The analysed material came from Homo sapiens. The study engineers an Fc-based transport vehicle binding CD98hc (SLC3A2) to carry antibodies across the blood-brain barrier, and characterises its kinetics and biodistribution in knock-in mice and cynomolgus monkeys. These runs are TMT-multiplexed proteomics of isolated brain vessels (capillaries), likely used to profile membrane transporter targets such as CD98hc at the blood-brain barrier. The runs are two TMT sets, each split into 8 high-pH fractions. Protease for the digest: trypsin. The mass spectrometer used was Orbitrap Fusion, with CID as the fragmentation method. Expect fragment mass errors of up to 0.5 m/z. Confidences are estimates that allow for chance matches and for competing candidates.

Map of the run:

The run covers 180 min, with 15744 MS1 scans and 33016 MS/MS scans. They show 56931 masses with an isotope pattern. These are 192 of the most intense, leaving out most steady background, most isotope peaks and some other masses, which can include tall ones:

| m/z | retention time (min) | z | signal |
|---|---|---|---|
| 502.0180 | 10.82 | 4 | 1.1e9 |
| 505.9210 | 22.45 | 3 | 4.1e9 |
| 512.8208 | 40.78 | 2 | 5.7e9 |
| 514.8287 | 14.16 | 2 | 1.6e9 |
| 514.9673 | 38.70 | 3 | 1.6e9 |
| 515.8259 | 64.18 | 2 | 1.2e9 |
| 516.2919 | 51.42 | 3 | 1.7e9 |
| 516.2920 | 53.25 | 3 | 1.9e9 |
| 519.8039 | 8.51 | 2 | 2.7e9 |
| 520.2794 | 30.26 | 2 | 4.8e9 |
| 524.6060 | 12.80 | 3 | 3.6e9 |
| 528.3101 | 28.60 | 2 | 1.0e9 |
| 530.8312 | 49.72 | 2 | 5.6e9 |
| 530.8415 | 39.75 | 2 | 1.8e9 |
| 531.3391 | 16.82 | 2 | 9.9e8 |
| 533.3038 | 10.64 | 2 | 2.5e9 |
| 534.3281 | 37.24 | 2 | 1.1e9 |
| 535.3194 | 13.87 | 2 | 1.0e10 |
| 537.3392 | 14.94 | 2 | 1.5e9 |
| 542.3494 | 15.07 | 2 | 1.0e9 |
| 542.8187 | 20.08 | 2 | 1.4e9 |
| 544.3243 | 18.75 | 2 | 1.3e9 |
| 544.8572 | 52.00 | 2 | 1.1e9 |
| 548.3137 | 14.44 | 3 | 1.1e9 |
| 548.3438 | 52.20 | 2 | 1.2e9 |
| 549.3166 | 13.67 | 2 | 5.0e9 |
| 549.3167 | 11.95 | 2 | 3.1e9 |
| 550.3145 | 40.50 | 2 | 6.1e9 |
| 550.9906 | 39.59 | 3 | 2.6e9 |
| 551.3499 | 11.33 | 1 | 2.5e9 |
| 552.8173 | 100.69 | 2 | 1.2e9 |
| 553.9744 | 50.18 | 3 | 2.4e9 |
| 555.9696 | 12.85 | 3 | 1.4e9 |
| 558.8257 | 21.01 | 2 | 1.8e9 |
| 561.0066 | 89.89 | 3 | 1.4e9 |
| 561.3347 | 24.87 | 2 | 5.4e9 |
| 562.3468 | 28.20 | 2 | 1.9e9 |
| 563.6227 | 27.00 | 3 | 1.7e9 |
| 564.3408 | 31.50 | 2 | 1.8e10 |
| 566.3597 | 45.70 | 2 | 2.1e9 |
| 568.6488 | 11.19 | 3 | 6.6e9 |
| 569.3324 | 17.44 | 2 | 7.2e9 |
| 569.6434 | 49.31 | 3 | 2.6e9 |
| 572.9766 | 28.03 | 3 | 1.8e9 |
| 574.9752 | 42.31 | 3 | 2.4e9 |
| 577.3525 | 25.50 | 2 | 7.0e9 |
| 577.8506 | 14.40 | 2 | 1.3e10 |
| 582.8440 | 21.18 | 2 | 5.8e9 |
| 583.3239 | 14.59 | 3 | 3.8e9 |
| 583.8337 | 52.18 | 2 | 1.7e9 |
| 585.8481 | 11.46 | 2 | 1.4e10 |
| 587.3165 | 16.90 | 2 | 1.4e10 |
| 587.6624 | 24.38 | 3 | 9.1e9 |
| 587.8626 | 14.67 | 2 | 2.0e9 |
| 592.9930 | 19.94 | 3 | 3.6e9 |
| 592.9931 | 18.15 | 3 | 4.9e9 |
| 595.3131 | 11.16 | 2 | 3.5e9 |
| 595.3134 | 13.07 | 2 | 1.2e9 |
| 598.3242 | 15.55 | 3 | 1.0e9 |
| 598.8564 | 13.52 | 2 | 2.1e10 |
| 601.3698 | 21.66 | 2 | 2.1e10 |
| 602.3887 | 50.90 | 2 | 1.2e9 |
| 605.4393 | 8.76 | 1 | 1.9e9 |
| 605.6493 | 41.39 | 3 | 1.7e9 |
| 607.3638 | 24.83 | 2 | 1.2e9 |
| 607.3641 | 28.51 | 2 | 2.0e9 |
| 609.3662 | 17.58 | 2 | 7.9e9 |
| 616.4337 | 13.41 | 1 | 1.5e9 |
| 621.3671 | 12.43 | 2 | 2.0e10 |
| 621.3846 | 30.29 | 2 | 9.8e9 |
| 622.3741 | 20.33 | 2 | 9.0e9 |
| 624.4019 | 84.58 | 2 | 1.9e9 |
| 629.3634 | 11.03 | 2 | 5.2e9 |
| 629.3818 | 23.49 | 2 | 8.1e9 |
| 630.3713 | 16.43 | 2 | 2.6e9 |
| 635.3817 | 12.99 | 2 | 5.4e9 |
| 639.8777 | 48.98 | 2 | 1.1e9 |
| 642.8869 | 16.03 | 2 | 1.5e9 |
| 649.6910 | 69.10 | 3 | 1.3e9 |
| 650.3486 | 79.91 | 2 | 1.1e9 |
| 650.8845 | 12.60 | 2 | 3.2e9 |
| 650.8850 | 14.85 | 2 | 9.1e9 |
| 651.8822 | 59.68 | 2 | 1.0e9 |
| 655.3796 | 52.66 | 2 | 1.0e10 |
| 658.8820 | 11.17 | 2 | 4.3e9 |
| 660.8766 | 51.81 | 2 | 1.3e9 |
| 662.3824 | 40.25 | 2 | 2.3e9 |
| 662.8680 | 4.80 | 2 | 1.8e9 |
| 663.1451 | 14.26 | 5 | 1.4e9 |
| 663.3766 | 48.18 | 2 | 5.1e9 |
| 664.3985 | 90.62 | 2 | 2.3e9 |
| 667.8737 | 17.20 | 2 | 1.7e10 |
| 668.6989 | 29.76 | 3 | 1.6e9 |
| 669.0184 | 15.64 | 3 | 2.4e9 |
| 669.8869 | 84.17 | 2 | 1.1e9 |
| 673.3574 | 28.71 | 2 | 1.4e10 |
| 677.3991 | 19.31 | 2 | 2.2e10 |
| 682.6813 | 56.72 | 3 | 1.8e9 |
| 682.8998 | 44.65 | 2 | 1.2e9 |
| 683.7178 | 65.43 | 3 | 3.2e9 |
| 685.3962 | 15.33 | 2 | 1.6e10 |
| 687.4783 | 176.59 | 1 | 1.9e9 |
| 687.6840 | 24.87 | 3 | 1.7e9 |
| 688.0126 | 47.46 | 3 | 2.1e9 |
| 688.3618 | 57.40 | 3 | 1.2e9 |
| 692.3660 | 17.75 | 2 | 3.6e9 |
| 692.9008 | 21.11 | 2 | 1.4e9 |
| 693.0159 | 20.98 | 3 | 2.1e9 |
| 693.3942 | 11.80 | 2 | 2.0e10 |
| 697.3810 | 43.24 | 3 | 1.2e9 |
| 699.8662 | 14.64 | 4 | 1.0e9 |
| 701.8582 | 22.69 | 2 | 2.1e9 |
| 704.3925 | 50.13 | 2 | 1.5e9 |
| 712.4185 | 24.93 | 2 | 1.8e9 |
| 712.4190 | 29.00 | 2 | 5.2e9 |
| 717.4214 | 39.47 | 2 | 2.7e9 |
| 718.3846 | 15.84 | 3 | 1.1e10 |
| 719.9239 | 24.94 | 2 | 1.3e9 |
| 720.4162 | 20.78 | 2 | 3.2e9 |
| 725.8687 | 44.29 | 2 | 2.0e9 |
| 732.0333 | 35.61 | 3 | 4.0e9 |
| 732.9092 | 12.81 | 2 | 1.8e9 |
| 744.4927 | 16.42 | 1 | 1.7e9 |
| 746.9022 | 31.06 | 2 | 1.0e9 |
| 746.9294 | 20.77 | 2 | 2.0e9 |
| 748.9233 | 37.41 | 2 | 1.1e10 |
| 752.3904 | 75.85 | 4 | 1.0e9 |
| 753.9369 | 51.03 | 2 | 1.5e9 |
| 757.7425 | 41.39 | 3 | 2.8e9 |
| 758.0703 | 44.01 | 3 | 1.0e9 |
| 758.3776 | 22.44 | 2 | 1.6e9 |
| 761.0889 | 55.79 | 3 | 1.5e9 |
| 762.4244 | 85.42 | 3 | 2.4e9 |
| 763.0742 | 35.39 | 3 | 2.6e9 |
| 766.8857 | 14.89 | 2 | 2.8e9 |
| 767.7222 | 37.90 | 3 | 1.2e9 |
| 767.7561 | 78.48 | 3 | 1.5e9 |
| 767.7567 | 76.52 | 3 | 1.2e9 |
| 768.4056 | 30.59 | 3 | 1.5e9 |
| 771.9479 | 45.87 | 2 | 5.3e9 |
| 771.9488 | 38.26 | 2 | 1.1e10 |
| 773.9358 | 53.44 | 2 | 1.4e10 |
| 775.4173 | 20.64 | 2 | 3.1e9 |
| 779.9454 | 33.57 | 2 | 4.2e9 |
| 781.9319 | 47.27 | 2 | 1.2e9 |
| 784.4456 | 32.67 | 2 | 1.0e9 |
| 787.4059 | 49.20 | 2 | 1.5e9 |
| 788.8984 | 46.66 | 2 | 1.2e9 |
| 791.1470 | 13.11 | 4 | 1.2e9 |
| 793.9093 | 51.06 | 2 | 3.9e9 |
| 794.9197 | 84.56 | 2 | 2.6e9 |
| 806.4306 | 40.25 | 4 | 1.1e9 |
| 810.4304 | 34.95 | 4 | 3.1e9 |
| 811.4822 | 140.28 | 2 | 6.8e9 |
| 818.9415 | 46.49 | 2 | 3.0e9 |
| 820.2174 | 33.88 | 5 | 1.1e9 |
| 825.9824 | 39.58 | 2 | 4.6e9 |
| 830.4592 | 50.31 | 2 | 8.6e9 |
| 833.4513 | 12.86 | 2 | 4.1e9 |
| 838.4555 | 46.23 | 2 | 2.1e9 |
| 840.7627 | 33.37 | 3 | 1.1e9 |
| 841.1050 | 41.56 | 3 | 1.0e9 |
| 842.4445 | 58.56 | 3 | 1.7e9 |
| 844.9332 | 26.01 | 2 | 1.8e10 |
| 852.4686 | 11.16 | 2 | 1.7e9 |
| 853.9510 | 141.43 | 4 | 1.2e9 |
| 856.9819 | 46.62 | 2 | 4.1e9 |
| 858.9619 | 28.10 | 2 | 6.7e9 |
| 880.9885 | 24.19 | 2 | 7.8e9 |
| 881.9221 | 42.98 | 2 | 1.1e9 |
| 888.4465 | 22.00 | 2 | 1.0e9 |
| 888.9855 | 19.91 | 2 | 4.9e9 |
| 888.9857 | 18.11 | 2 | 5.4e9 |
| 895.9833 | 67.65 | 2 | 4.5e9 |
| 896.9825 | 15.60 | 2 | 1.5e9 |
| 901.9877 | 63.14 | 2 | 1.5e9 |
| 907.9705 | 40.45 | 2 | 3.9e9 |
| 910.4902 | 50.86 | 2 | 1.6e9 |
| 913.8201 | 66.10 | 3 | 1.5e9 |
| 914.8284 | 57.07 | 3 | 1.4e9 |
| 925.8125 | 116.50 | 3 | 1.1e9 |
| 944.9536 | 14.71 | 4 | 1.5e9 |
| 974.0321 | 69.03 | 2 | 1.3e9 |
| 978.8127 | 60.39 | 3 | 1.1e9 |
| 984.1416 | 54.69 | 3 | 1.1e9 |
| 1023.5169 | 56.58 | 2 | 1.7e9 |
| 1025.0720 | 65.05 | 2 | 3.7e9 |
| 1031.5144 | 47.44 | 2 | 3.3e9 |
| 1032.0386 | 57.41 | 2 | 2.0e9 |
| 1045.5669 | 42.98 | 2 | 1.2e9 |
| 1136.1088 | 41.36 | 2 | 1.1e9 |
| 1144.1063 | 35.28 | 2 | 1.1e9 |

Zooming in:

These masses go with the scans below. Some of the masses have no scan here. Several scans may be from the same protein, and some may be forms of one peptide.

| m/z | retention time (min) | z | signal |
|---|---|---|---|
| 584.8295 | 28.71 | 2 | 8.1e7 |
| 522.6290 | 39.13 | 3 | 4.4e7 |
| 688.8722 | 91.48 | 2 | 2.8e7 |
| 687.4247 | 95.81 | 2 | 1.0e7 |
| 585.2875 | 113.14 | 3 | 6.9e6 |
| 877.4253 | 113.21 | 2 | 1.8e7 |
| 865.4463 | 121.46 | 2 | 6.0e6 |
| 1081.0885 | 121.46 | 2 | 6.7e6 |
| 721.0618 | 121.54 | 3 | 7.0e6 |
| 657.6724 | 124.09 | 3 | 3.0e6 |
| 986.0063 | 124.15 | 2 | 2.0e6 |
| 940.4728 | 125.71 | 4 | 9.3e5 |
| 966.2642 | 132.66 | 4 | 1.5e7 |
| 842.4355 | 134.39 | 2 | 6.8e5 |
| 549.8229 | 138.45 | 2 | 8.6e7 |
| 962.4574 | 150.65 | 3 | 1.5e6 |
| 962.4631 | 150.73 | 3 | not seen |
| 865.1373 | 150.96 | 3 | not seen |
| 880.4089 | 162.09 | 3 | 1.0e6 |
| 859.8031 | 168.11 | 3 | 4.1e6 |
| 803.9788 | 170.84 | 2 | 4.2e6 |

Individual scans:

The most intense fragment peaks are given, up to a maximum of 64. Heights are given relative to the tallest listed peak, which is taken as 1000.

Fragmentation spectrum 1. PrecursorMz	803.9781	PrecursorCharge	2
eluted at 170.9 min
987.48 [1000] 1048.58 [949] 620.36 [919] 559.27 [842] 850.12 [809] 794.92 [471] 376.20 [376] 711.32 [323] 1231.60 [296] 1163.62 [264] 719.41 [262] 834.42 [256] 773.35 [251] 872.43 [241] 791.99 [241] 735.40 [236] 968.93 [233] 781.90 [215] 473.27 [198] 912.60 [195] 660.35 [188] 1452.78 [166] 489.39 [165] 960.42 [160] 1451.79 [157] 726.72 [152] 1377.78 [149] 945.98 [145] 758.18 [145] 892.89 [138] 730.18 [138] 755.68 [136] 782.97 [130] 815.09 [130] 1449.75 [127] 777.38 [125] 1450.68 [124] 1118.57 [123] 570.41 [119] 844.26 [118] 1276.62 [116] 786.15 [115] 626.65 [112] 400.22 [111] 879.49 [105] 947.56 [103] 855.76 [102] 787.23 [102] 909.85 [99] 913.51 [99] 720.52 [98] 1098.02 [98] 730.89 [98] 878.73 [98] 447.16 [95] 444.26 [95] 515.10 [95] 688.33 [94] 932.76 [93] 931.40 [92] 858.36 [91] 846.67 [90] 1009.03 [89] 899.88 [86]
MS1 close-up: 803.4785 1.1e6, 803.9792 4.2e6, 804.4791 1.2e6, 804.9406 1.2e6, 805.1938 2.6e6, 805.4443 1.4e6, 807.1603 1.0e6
Assigned peaks:
376.20 → y1
489.39 → y2
620.36 → y3
735.40 → y4
834.42 → y5
947.56 → y6
1048.58 → y7
1163.62 → y8
1276.62 → y9
444.26 → b2
559.27 → b3
660.35 → b4
773.35 → b5
872.43 → b6
987.48 → b7
1118.57 → b8
1231.60 → b9
794.92 → precursor-H2O²⁺
First choice: (tmt)-TIDTIVDMIK(tmt)
Assignment confidence: 0.99

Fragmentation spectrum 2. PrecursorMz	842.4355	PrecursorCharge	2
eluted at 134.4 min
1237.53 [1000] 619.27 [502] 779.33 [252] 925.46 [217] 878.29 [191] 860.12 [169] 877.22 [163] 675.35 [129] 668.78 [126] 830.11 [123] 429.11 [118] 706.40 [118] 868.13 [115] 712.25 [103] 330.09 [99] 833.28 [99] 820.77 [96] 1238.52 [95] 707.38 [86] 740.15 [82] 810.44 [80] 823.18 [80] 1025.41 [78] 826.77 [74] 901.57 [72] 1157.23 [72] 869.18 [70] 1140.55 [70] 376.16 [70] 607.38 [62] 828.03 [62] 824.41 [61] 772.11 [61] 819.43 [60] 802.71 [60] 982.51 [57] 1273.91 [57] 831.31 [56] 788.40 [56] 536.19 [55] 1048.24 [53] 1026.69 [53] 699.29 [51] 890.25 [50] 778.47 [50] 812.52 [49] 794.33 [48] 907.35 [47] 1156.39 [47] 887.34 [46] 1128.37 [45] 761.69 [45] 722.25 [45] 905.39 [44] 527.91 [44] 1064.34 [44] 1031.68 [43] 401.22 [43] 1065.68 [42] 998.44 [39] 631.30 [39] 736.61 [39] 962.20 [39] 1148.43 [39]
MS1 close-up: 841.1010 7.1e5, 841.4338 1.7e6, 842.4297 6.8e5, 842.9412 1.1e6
Assigned peaks:
376.16 → y1
536.19 → y2
607.38 → y3
722.25 → y4
779.33 → y5
878.29 → y6
1025.41 → y7
1140.55 → y8
1237.53 → y9
619.27 → y9²⁺
668.78 → y10²⁺
712.25 → y11²⁺
905.39 → b8
1148.43 → b11
330.09 → b3-H2O
429.11 → b4-H2O
788.40 → b7-H2O
887.34 → b8-H2O
631.30 → a6
833.28 → precursor-H2O²⁺
1238.52 → y9 13C
First choice: LFSVPDFVGDAC(cam)K(tmt)
Assignment confidence: 0.99

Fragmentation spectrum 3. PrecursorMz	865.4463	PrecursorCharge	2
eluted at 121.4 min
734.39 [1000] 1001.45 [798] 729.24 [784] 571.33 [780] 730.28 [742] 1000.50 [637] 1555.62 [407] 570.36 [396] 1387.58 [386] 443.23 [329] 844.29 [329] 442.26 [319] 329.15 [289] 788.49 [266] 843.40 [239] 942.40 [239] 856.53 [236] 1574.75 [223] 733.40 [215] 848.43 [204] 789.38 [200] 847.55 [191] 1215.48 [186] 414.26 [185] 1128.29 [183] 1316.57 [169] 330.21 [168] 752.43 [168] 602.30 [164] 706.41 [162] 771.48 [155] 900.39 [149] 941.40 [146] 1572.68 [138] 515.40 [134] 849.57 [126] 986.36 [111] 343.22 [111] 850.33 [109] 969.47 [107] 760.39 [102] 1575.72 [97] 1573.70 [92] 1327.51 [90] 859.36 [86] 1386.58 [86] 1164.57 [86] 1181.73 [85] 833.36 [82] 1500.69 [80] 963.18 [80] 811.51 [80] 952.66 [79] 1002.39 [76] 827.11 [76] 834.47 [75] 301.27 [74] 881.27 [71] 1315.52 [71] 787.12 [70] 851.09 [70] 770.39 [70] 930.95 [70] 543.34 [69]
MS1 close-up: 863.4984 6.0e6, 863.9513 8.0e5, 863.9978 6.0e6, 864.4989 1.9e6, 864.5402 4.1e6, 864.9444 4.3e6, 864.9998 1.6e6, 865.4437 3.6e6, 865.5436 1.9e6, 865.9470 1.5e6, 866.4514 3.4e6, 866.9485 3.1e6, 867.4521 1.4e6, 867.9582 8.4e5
Assigned peaks:
729.24 → y5
844.29 → y6
941.40 → y7
1315.52 → y10
1386.58 → y11
343.22 → b1
414.26 → b2
515.40 → b3
602.30 → b4
788.49 → b5
1000.50 → b7
770.39 → b5-H2O
760.39 → a5
First choice: (tmt)-LATSWPDYYIDR selected as M+1
Assignment confidence: 0.99

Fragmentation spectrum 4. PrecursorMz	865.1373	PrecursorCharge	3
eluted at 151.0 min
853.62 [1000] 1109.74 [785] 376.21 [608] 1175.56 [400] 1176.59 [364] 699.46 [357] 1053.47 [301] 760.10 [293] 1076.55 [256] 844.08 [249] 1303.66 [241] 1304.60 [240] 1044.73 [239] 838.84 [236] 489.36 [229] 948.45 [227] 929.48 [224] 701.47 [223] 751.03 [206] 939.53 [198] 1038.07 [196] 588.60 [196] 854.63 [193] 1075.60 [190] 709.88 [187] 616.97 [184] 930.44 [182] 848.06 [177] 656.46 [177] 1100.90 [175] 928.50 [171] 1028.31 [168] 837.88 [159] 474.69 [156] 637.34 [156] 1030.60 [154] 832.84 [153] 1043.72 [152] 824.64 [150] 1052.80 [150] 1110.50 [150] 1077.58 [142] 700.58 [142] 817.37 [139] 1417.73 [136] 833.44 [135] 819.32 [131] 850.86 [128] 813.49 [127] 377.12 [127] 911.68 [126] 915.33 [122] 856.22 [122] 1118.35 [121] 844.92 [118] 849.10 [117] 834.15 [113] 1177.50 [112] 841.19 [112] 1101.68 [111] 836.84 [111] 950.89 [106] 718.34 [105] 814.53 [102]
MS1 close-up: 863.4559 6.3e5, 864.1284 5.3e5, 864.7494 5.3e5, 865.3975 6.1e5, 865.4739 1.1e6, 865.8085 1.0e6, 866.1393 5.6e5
Assigned peaks:
376.21 → y1
489.36 → y2
699.46 → y4
813.49 → y5
928.50 → y6
1075.60 → y7
1176.59 → y8
656.46 → b4
948.45 → b6
1076.55 → b7
1175.56 → b8
616.97 → b9²⁺
1303.66 → b10
1417.73 → b11
760.10 → b12²⁺
833.44 → b13²⁺
1053.47 → b17²⁺
1109.74 → b18²⁺
709.88 → y11²⁺ or b11²⁺
377.12 → y1 13C
700.58 → y4 13C
1077.58 → b7 13C
1177.50 → y8 13C
1304.60 → b10 13C
First choice: (tmt)-AIEIYEQVGANTM(ox)DNPLLK(tmt)
Assignment confidence: 0.99

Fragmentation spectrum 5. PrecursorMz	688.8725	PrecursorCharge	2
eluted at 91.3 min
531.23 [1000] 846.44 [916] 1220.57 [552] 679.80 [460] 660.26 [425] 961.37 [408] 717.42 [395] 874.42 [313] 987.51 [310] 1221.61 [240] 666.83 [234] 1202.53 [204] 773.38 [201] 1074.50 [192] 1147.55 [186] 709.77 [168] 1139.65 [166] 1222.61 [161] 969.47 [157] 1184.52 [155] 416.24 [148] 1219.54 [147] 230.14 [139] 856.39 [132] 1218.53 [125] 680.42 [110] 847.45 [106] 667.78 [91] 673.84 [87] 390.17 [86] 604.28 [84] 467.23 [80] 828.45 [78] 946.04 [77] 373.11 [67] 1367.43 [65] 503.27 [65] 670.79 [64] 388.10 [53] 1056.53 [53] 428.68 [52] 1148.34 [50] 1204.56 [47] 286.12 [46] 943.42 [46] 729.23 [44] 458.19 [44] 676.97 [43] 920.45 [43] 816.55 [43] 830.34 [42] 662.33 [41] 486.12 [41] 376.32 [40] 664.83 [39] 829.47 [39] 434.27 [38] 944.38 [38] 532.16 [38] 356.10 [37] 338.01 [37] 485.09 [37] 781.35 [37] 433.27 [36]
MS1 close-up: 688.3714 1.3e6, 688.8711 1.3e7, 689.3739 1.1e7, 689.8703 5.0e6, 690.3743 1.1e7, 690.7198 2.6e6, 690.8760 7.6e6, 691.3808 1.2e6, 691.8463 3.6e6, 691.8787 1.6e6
Assigned peaks:
390.17 → y3
604.28 → y5
717.42 → y6
846.44 → y7
961.37 → y8
416.24 → b1
531.23 → b2
660.26 → b3
773.38 → b4
874.42 → b5
987.51 → b6
1074.50 → b7
1202.53 → b8
286.12 → y2-NH3
373.11 → y3-NH3
828.45 → y7-H2O
943.42 → y8-H2O
856.39 → b5-H2O
969.47 → b6-H2O
1056.53 → b7-H2O
1184.52 → b8-H2O
388.10 → a1
679.80 → precursor-H2O²⁺
532.16 → b2 13C
847.45 → y7 13C
First choice: (tmt)-WDQ(deam)LTLSQR
Assignment confidence: 0.99

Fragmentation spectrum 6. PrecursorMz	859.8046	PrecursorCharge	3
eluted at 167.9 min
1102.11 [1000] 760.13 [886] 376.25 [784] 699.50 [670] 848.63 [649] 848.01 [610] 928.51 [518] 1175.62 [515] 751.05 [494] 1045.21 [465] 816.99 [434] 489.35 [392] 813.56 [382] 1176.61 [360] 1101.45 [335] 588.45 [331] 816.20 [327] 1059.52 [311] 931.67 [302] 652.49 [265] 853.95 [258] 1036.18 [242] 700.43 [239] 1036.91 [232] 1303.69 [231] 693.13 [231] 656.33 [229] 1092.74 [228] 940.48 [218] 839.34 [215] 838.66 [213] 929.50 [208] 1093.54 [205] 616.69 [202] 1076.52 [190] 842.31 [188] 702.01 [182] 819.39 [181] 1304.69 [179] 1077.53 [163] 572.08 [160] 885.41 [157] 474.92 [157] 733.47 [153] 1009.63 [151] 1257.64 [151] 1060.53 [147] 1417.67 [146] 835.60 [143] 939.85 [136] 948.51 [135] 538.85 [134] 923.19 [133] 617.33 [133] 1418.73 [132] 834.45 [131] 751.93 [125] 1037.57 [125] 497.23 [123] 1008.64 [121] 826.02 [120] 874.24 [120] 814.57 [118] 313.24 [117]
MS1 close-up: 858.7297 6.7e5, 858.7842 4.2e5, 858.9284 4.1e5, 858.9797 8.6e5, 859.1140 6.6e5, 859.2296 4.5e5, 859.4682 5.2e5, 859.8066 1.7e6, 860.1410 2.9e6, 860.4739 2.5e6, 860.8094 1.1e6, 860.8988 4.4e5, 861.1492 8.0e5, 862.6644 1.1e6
Relative to scan 4, the neutral mass is about 16.00 Da lighter. The peaks in common include scan 4's b10, b11, b12²⁺, y1, y2, y4, y5 and y6. Shifted by that mass, divided by the ion's charge: scan 4's b17²⁺ to 1045.21, b18²⁺ to 1101.45, y7 to 1059.52.
Assigned peaks:
376.25 → y1
489.35 → y2
699.50 → y4
813.56 → y5
928.51 → y6
1059.52 → y7
702.01 → y11²⁺
656.33 → b4
819.39 → b5
948.51 → b6
474.92 → b6²⁺
1076.52 → b7
1175.62 → b8
588.45 → b8²⁺
616.69 → b9²⁺
1303.69 → b10
652.49 → b10²⁺
1417.67 → b11
760.13 → b12²⁺
939.85 → b15²⁺
1045.21 → b17²⁺
1101.45 → b18²⁺
1257.64 → y9-NH3
1036.18 → b17-H2O²⁺
1092.74 → b18-H2O²⁺
751.05 → b12-H2O²⁺ or y12²⁺
853.95 → precursor-H2O³⁺
700.43 → y4 13C
814.57 → y5 13C
929.50 → y6 13C
1060.53 → y7 13C
1077.53 → b7 13C
1176.61 → b8 13C
1304.69 → b10 13C
1418.73 → b11 13C
First choice: (tmt)-AIEIYEQVGANTMDNPLLK(tmt)
Assignment confidence: 0.99

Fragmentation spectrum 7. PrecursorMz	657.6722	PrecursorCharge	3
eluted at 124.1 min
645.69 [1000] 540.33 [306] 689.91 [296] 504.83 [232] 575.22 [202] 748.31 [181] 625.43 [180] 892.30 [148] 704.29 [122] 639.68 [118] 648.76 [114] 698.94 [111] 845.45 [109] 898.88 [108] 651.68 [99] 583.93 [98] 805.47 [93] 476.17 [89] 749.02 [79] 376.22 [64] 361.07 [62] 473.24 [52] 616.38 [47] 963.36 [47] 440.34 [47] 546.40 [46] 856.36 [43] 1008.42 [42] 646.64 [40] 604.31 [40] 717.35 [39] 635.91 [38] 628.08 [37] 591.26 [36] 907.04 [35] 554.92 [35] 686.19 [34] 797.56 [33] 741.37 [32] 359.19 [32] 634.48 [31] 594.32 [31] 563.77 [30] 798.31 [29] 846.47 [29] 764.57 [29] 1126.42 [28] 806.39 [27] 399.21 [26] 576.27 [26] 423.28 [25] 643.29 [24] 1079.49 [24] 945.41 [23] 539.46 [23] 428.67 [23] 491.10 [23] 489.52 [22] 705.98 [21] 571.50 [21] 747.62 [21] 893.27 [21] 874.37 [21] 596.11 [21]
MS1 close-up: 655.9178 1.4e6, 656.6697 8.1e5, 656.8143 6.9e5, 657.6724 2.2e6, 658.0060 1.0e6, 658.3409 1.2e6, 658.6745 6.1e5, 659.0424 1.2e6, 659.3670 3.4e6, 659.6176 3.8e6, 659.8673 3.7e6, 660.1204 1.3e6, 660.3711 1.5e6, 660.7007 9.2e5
Assigned peaks:
361.07 → y3
476.17 → y4
575.22 → y5
704.29 → y6
892.30 → y8
963.36 → y9
1126.42 → y10
563.77 → y10²⁺
604.31 → b3
717.35 → b4
845.45 → b5
1008.42 → b6
504.83 → b6²⁺
1079.49 → b7
540.33 → b7²⁺
583.93 → b8²⁺
698.94 → b10²⁺
748.31 → b11²⁺
898.88 → b14²⁺
874.37 → y8-H2O
945.41 → y9-H2O
625.43 → b9-H2O²⁺
689.91 → b10-H2O²⁺
805.47 → y14-H2O²⁺ or y7
651.68 → precursor-H2O³⁺
846.47 → b5 13C
893.27 → y8 13C
First choice: (tmt)-NIFLQYASTEVDGER
Assignment confidence: 0.99

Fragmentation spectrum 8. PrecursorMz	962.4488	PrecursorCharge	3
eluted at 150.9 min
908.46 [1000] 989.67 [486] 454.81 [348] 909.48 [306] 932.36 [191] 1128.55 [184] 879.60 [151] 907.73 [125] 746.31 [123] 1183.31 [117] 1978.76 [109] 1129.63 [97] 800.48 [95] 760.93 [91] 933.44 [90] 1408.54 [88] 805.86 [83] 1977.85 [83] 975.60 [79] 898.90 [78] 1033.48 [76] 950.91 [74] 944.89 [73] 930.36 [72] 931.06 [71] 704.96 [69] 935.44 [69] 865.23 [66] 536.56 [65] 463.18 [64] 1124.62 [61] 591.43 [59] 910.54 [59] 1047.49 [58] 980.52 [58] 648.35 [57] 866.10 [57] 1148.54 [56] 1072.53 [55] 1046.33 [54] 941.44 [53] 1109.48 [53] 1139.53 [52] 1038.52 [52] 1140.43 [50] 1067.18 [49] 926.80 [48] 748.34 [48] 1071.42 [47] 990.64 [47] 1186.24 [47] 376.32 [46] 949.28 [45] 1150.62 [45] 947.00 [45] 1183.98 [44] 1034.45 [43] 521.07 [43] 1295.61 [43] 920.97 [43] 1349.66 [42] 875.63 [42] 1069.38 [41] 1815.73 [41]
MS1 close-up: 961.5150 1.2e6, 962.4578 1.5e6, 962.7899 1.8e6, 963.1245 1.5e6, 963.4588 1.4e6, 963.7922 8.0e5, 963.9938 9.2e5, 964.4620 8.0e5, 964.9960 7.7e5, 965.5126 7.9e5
Assigned peaks:
376.32 → y1
463.18 → y2
591.43 → y3
908.46 → y6
454.81 → y6²⁺
1071.42 → y7
1128.55 → y8
926.80 → y14²⁺
746.31 → b4
932.36 → b5
1033.48 → b6
1148.54 → b7
1295.61 → b8
1408.54 → b9
748.34 → b10²⁺
805.86 → b11²⁺
879.60 → b12²⁺
907.73 → b13²⁺
1977.85 → b14
989.67 → b14²⁺
898.90 → b13-H2O²⁺
980.52 → b14-H2O²⁺
909.48 → y6 13C
933.44 → b5 13C
1034.45 → b6 13C
1129.63 → y8 13C
1978.76 → b14 13C
First choice: (tmt)-NEC(cam)LWTDM(ox)LSN(deam)FGYPGYQSK(tmt)
Assignment confidence: 0.85
Lower-ranked matches: something else (prob. 0.15)

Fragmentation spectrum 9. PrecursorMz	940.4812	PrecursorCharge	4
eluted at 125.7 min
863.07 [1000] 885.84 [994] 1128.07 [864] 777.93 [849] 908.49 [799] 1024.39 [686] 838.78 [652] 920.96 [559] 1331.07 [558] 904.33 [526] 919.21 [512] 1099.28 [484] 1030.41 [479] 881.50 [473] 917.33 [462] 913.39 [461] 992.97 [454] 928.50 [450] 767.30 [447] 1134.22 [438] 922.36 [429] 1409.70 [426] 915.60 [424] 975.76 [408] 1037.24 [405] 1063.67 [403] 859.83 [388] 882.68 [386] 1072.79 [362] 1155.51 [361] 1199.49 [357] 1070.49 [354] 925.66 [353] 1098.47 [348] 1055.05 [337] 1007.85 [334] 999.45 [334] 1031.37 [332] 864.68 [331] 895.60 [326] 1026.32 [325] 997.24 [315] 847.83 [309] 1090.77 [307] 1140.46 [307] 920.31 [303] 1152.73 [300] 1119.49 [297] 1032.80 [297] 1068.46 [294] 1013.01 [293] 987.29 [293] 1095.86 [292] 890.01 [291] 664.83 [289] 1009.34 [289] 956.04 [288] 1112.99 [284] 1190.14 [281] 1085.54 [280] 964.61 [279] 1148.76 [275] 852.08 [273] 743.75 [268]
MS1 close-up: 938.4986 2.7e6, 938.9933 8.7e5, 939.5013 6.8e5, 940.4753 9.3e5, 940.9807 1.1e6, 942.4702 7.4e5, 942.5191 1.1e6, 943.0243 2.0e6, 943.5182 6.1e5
Assigned peaks:
928.50 → y6
664.83 → y9²⁺
956.04 → y15²⁺
1013.01 → y16²⁺
1128.07 → y18²⁺
1331.07 → y21²⁺
999.45 → b9
1098.47 → b10
1009.34 → b18-H2O²⁺ or b18-NH3²⁺
First choice: FAHTNVESLVNEYDDNGEGIILFRPSHLTNK(tmt)
Assignment confidence: 0.90

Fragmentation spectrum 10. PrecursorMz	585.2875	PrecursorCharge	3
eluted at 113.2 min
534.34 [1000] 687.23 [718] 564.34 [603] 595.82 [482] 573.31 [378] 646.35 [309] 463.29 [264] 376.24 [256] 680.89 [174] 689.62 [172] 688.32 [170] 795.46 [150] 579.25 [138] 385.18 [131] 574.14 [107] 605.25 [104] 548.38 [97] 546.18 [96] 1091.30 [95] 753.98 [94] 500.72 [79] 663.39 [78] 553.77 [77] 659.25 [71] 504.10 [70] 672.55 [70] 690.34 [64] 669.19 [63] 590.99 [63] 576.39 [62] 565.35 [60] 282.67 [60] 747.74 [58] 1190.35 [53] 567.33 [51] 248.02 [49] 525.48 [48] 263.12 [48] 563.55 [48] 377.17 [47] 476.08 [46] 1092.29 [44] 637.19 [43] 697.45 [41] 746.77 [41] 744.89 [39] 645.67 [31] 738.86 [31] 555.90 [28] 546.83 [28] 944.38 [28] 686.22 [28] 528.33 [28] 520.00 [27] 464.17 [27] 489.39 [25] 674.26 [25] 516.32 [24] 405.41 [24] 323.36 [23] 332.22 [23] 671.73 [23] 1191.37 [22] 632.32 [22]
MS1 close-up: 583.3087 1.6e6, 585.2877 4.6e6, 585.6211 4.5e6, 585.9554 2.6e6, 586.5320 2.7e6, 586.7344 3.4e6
Assigned peaks:
376.24 → y1
463.29 → y2
564.34 → y3
282.67 → y3²⁺
663.39 → y4
332.22 → y4²⁺
534.34 → y7²⁺
590.99 → y8²⁺
672.55 → y9²⁺
753.98 → y10²⁺
248.02 → b2
687.23 → b5
944.38 → b7
1091.30 → b8
595.82 → b9²⁺
646.35 → b10²⁺
689.62 → b11²⁺
680.89 → b11-H2O²⁺
659.25 → a5
546.18 → b8²⁺ or a4
579.25 → precursor-H2O³⁺
377.17 → y1 13C
464.17 → y2 13C
565.35 → y3 13C
688.32 → b5 13C
1092.29 → b8 13C
First choice: SC(cam)YYLPC(cam)FVTSK(tmt)
Assignment confidence: 0.99

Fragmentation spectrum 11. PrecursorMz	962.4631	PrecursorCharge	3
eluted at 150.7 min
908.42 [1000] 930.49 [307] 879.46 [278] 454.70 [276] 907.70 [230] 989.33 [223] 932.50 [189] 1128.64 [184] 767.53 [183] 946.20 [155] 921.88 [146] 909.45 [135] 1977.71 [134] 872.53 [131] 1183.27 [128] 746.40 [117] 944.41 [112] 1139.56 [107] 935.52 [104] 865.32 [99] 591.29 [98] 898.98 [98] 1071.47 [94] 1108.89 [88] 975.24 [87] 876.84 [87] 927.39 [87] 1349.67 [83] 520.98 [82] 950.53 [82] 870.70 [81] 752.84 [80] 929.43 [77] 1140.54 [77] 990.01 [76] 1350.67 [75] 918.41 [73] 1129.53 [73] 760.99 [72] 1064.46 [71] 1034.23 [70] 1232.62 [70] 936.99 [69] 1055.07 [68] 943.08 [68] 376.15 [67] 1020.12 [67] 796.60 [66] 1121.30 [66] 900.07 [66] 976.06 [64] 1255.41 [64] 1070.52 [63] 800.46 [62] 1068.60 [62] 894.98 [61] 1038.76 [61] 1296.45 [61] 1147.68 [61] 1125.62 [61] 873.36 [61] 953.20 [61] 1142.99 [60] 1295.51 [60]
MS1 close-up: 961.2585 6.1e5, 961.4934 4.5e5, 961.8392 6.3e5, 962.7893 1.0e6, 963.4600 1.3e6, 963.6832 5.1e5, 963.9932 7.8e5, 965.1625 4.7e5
Assigned peaks:
376.15 → y1
591.29 → y3
908.42 → y6
454.70 → y6²⁺
1071.47 → y7
1128.64 → y8
927.39 → y14²⁺
1070.52 → y16²⁺
746.40 → b4
932.50 → b5
1295.51 → b8
879.46 → b12²⁺
907.70 → b13²⁺
1977.71 → b14
989.33 → b14²⁺
1255.41 → b19²⁺
898.98 → b13-H2O²⁺
909.45 → y6 13C
1129.53 → y8 13C
1296.45 → b8 13C
First choice: (tmt)-NEC(cam)LWTDM(ox)LSN(deam)FGYPGYQSK(tmt)
Assignment confidence: 0.45
Lower-ranked matches: (tmt)-NEC(cam)LWTDM(ox)LSNFGYPGYQSK(tmt) selected as M+1 (prob. 0.35); something else (prob. 0.20)
The extra dalton could be deamidation or an isotope peak.

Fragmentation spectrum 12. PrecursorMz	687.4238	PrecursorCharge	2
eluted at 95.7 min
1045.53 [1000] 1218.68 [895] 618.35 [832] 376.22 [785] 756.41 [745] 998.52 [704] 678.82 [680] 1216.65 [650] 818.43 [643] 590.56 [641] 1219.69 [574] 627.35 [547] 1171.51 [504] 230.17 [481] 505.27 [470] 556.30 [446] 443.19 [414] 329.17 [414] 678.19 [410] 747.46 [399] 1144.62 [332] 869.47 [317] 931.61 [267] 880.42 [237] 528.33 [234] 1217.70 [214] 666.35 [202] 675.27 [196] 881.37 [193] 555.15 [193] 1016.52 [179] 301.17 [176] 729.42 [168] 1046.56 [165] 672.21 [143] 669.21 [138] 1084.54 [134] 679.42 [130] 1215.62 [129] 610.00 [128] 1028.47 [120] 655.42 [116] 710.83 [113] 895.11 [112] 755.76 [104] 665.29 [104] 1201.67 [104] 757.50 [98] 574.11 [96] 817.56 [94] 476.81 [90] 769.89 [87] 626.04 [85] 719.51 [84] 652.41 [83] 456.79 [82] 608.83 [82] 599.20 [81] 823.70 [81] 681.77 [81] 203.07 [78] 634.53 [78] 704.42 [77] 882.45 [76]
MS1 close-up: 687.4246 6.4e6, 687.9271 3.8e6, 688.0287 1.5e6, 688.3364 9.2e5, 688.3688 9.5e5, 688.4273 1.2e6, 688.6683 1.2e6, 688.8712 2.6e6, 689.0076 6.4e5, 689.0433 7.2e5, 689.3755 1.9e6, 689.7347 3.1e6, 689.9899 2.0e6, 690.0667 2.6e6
Assigned peaks:
376.22 → y1
505.27 → y2
618.35 → y3
747.46 → y4
818.43 → y5
931.61 → y6
1045.53 → y7
329.17 → b1
443.19 → b2
556.30 → b3
627.35 → b4
756.41 → b5
869.47 → b6
998.52 → b7
729.42 → y4-H2O
301.17 → a1
528.33 → a3
678.82 → precursor-H2O²⁺
757.50 → b5 13C
1046.56 → y7 13C
First choice: (tmt)-VNLAELEK(tmt)
Assignment confidence: 0.99

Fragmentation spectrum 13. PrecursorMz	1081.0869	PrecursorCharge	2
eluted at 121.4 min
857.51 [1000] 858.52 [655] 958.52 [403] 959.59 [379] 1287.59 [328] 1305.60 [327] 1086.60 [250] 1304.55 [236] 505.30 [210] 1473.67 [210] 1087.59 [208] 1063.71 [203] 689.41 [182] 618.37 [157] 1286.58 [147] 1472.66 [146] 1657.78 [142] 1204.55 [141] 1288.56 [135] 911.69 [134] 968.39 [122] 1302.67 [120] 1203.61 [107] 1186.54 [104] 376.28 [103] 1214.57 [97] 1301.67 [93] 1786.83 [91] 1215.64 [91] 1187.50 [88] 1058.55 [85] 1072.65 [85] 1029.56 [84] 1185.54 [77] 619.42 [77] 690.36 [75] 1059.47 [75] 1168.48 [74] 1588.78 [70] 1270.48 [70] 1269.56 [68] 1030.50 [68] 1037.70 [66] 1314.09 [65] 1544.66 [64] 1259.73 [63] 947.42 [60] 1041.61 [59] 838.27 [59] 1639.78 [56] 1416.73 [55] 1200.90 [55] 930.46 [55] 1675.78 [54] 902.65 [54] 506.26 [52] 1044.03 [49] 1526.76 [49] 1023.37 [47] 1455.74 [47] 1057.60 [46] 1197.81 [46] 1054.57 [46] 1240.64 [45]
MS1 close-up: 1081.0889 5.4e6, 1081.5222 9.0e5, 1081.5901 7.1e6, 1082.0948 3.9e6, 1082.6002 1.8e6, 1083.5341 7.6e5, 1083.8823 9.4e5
Assigned peaks:
376.28 → y1
505.30 → y2
618.37 → y3
857.51 → y6
958.52 → y7
1029.56 → y8
1086.60 → y9
1214.57 → y10
1301.67 → y11
911.69 → y16²⁺
968.39 → y17²⁺
947.42 → b9
1203.61 → b12
1304.55 → b13
1657.78 → y15-NH3
930.46 → b9-NH3
1057.60 → b10-H2O
1058.55 → b10-NH3
1185.54 → b12-H2O
1186.54 → b12-NH3
1286.58 → b13-H2O
1287.59 → b13-NH3
1526.76 → b16-NH3
1639.78 → b17-NH3
689.41 → y4 or b6
1472.66 → b15 or y13
506.26 → y2 13C
619.42 → y3 13C
858.52 → y6 13C
1030.50 → y8 13C
1087.59 → y9 13C
1187.50 → b12-NH3 13C
1215.64 → y10 13C
1288.56 → b13-NH3 13C
First choice: LLLFSDGNSQGATPAAIEK(tmt)
Assignment confidence: 0.99

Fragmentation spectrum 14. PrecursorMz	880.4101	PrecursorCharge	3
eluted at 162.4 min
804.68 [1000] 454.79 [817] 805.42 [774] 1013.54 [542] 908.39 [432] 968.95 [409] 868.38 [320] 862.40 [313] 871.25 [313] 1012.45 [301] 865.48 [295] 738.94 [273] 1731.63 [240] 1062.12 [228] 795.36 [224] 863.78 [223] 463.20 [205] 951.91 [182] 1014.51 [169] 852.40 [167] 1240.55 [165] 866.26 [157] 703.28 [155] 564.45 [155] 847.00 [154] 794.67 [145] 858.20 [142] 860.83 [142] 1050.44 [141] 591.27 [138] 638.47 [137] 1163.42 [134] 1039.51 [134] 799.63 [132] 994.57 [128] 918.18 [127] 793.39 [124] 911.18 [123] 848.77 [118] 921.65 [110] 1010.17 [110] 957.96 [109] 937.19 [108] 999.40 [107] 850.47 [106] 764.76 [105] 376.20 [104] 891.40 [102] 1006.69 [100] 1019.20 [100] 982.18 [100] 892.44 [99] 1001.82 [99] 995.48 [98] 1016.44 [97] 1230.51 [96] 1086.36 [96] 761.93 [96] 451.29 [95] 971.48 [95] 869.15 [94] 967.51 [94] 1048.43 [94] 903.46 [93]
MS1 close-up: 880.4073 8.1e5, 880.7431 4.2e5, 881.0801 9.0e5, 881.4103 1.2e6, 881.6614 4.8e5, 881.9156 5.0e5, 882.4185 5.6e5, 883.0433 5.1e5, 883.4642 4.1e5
Compared with scan 8, the neutral mass is about 246.12 Da lighter. Recurring here: that scan's y1, y2, y3, y6 and y6²⁺. Shifted by that mass: scan 8's b14 to 1731.63.
Assigned peaks:
376.20 → y1
463.20 → y2
591.27 → y3
908.39 → y6
454.79 → y6²⁺
638.47 → y9²⁺
738.94 → y11²⁺
795.36 → y12²⁺
860.83 → y13²⁺
968.95 → y15²⁺
1062.12 → y16²⁺
703.28 → b5
1050.44 → b8
1163.42 → b9
1731.63 → b14
793.39 → y5-H2O
891.40 → y6-NH3
First choice: NEC(cam)LWTDMLSNFGYPGYQSK(tmt)
Assignment confidence: 0.99

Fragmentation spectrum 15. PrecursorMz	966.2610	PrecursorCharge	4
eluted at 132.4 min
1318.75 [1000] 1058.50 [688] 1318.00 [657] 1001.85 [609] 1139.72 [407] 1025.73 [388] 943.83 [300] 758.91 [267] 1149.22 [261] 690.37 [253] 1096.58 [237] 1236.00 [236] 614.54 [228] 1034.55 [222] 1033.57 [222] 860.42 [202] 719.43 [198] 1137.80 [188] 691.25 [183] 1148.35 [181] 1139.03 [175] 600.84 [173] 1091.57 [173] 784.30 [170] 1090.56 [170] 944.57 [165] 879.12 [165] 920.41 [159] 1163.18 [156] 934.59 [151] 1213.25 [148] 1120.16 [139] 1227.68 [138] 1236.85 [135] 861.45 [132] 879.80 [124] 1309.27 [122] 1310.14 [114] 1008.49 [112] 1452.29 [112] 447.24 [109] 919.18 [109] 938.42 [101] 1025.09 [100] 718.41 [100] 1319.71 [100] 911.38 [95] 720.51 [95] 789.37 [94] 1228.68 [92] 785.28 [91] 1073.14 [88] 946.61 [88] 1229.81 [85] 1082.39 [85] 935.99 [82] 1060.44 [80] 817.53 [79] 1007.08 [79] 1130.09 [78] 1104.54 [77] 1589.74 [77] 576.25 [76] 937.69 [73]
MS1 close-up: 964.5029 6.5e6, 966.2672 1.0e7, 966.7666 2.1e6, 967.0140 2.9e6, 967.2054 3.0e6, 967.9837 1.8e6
Assigned peaks: no assignments
First choice: no reliable match

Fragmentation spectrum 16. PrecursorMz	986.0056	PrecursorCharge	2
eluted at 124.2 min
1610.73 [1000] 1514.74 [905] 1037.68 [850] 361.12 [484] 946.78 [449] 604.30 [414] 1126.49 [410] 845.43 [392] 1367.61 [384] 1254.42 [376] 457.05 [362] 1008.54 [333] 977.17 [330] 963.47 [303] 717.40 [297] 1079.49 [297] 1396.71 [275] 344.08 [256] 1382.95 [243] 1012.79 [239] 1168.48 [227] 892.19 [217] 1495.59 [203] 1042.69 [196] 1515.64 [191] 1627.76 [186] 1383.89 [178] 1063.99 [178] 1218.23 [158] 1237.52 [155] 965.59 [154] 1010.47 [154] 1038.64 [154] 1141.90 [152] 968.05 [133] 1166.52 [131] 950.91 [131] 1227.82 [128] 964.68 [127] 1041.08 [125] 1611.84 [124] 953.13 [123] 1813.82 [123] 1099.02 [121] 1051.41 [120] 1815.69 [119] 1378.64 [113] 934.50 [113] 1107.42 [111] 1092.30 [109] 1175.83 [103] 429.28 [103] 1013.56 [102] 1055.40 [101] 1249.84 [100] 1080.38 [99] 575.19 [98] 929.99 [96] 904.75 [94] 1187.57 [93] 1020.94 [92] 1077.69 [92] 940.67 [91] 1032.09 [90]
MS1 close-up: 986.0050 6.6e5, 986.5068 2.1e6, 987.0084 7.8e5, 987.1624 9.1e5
Same neutral mass as scan 7, in a different charge state and at about the same time. Recurring here: scan 7's b5, b6, b7, y3, y5, y8, y9 and y10.
Assigned peaks:
361.12 → y3
575.19 → y5
892.19 → y8
963.47 → y9
1126.49 → y10
1254.42 → y11
1367.61 → y12
1514.74 → y13
1627.76 → y14
344.08 → b1
457.05 → b2
604.30 → b3
717.40 → b4
845.43 → b5
1008.54 → b6
1079.49 → b7
1166.52 → b8
1396.71 → b10
1495.59 → b11
1610.73 → b12
1237.52 → y11-NH3
1378.64 → b10-H2O
429.28 → a2
977.17 → precursor-H2O²⁺
1080.38 → b7 13C
1515.64 → y13 13C
1611.84 → b12 13C
First choice: (tmt)-NIFLQYASTEVDGER
Assignment confidence: 0.99

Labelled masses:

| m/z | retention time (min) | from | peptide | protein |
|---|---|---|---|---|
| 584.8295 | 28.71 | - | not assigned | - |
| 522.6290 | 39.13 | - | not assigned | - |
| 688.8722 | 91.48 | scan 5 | (tmt)-WDQ(deam)LTLSQR | TIMP3 |
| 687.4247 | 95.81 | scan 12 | (tmt)-VNLAELEK(tmt) | DAAM2 |
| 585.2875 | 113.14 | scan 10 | SC(cam)YYLPC(cam)FVTSK(tmt) | TIMP3 |
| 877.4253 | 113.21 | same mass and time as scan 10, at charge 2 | SC(cam)YYLPC(cam)FVTSK(tmt) | TIMP3 |
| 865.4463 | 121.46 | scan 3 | (tmt)-LATSWPDYYIDR selected as M+1 | DAAM2 |
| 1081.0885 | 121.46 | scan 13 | LLLFSDGNSQGATPAAIEK(tmt) | COL6A1 |
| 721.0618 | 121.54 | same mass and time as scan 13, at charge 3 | LLLFSDGNSQGATPAAIEK(tmt) | COL6A1 |
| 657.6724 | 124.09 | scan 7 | (tmt)-NIFLQYASTEVDGER | SLC25A12 |
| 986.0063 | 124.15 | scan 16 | (tmt)-NIFLQYASTEVDGER | SLC25A12 |
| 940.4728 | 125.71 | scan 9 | FAHTNVESLVNEYDDNGEGIILFRPSHLTNK(tmt) | PDIA3 |
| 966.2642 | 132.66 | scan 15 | not assigned | - |
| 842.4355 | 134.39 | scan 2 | LFSVPDFVGDAC(cam)K(tmt) | MVP |
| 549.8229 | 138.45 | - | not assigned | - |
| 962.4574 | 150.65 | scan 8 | (tmt)-NEC(cam)LWTDM(ox)LSN(deam)FGYPGYQSK(tmt) | TIMP3 |
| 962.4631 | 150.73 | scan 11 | (tmt)-NEC(cam)LWTDM(ox)LSN(deam)FGYPGYQSK(tmt) (only a guess) | TIMP3, if the peptide is right |
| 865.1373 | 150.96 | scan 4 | (tmt)-AIEIYEQVGANTM(ox)DNPLLK(tmt) | NAPB |
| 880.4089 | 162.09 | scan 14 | NEC(cam)LWTDMLSNFGYPGYQSK(tmt) | TIMP3 |
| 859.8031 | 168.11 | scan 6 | (tmt)-AIEIYEQVGANTMDNPLLK(tmt) | NAPB |
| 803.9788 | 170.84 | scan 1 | (tmt)-TIDTIVDMIK(tmt) | COL6A1 |

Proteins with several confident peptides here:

- Scans 1 and 13: 2 peptides of Collagen alpha-1(VI) chain (COL6A1, P12109). These scans cover residues 231-240 and 939-957 of its 1028 residues.
- Scans 3 and 12: 2 peptides of Disheveled-associated activator of morphogenesis 2 (DAAM2, Q86T65). These scans cover residues 94-105 and 872-879 of its 1068 residues.
- Scans 5, 8, 10 and 14: 3 peptides of Metalloproteinase inhibitor 3 (TIMP3, P35625). These scans cover residues 124-132 and 149-180 of its 211 residues. Scan 11 may belong here too.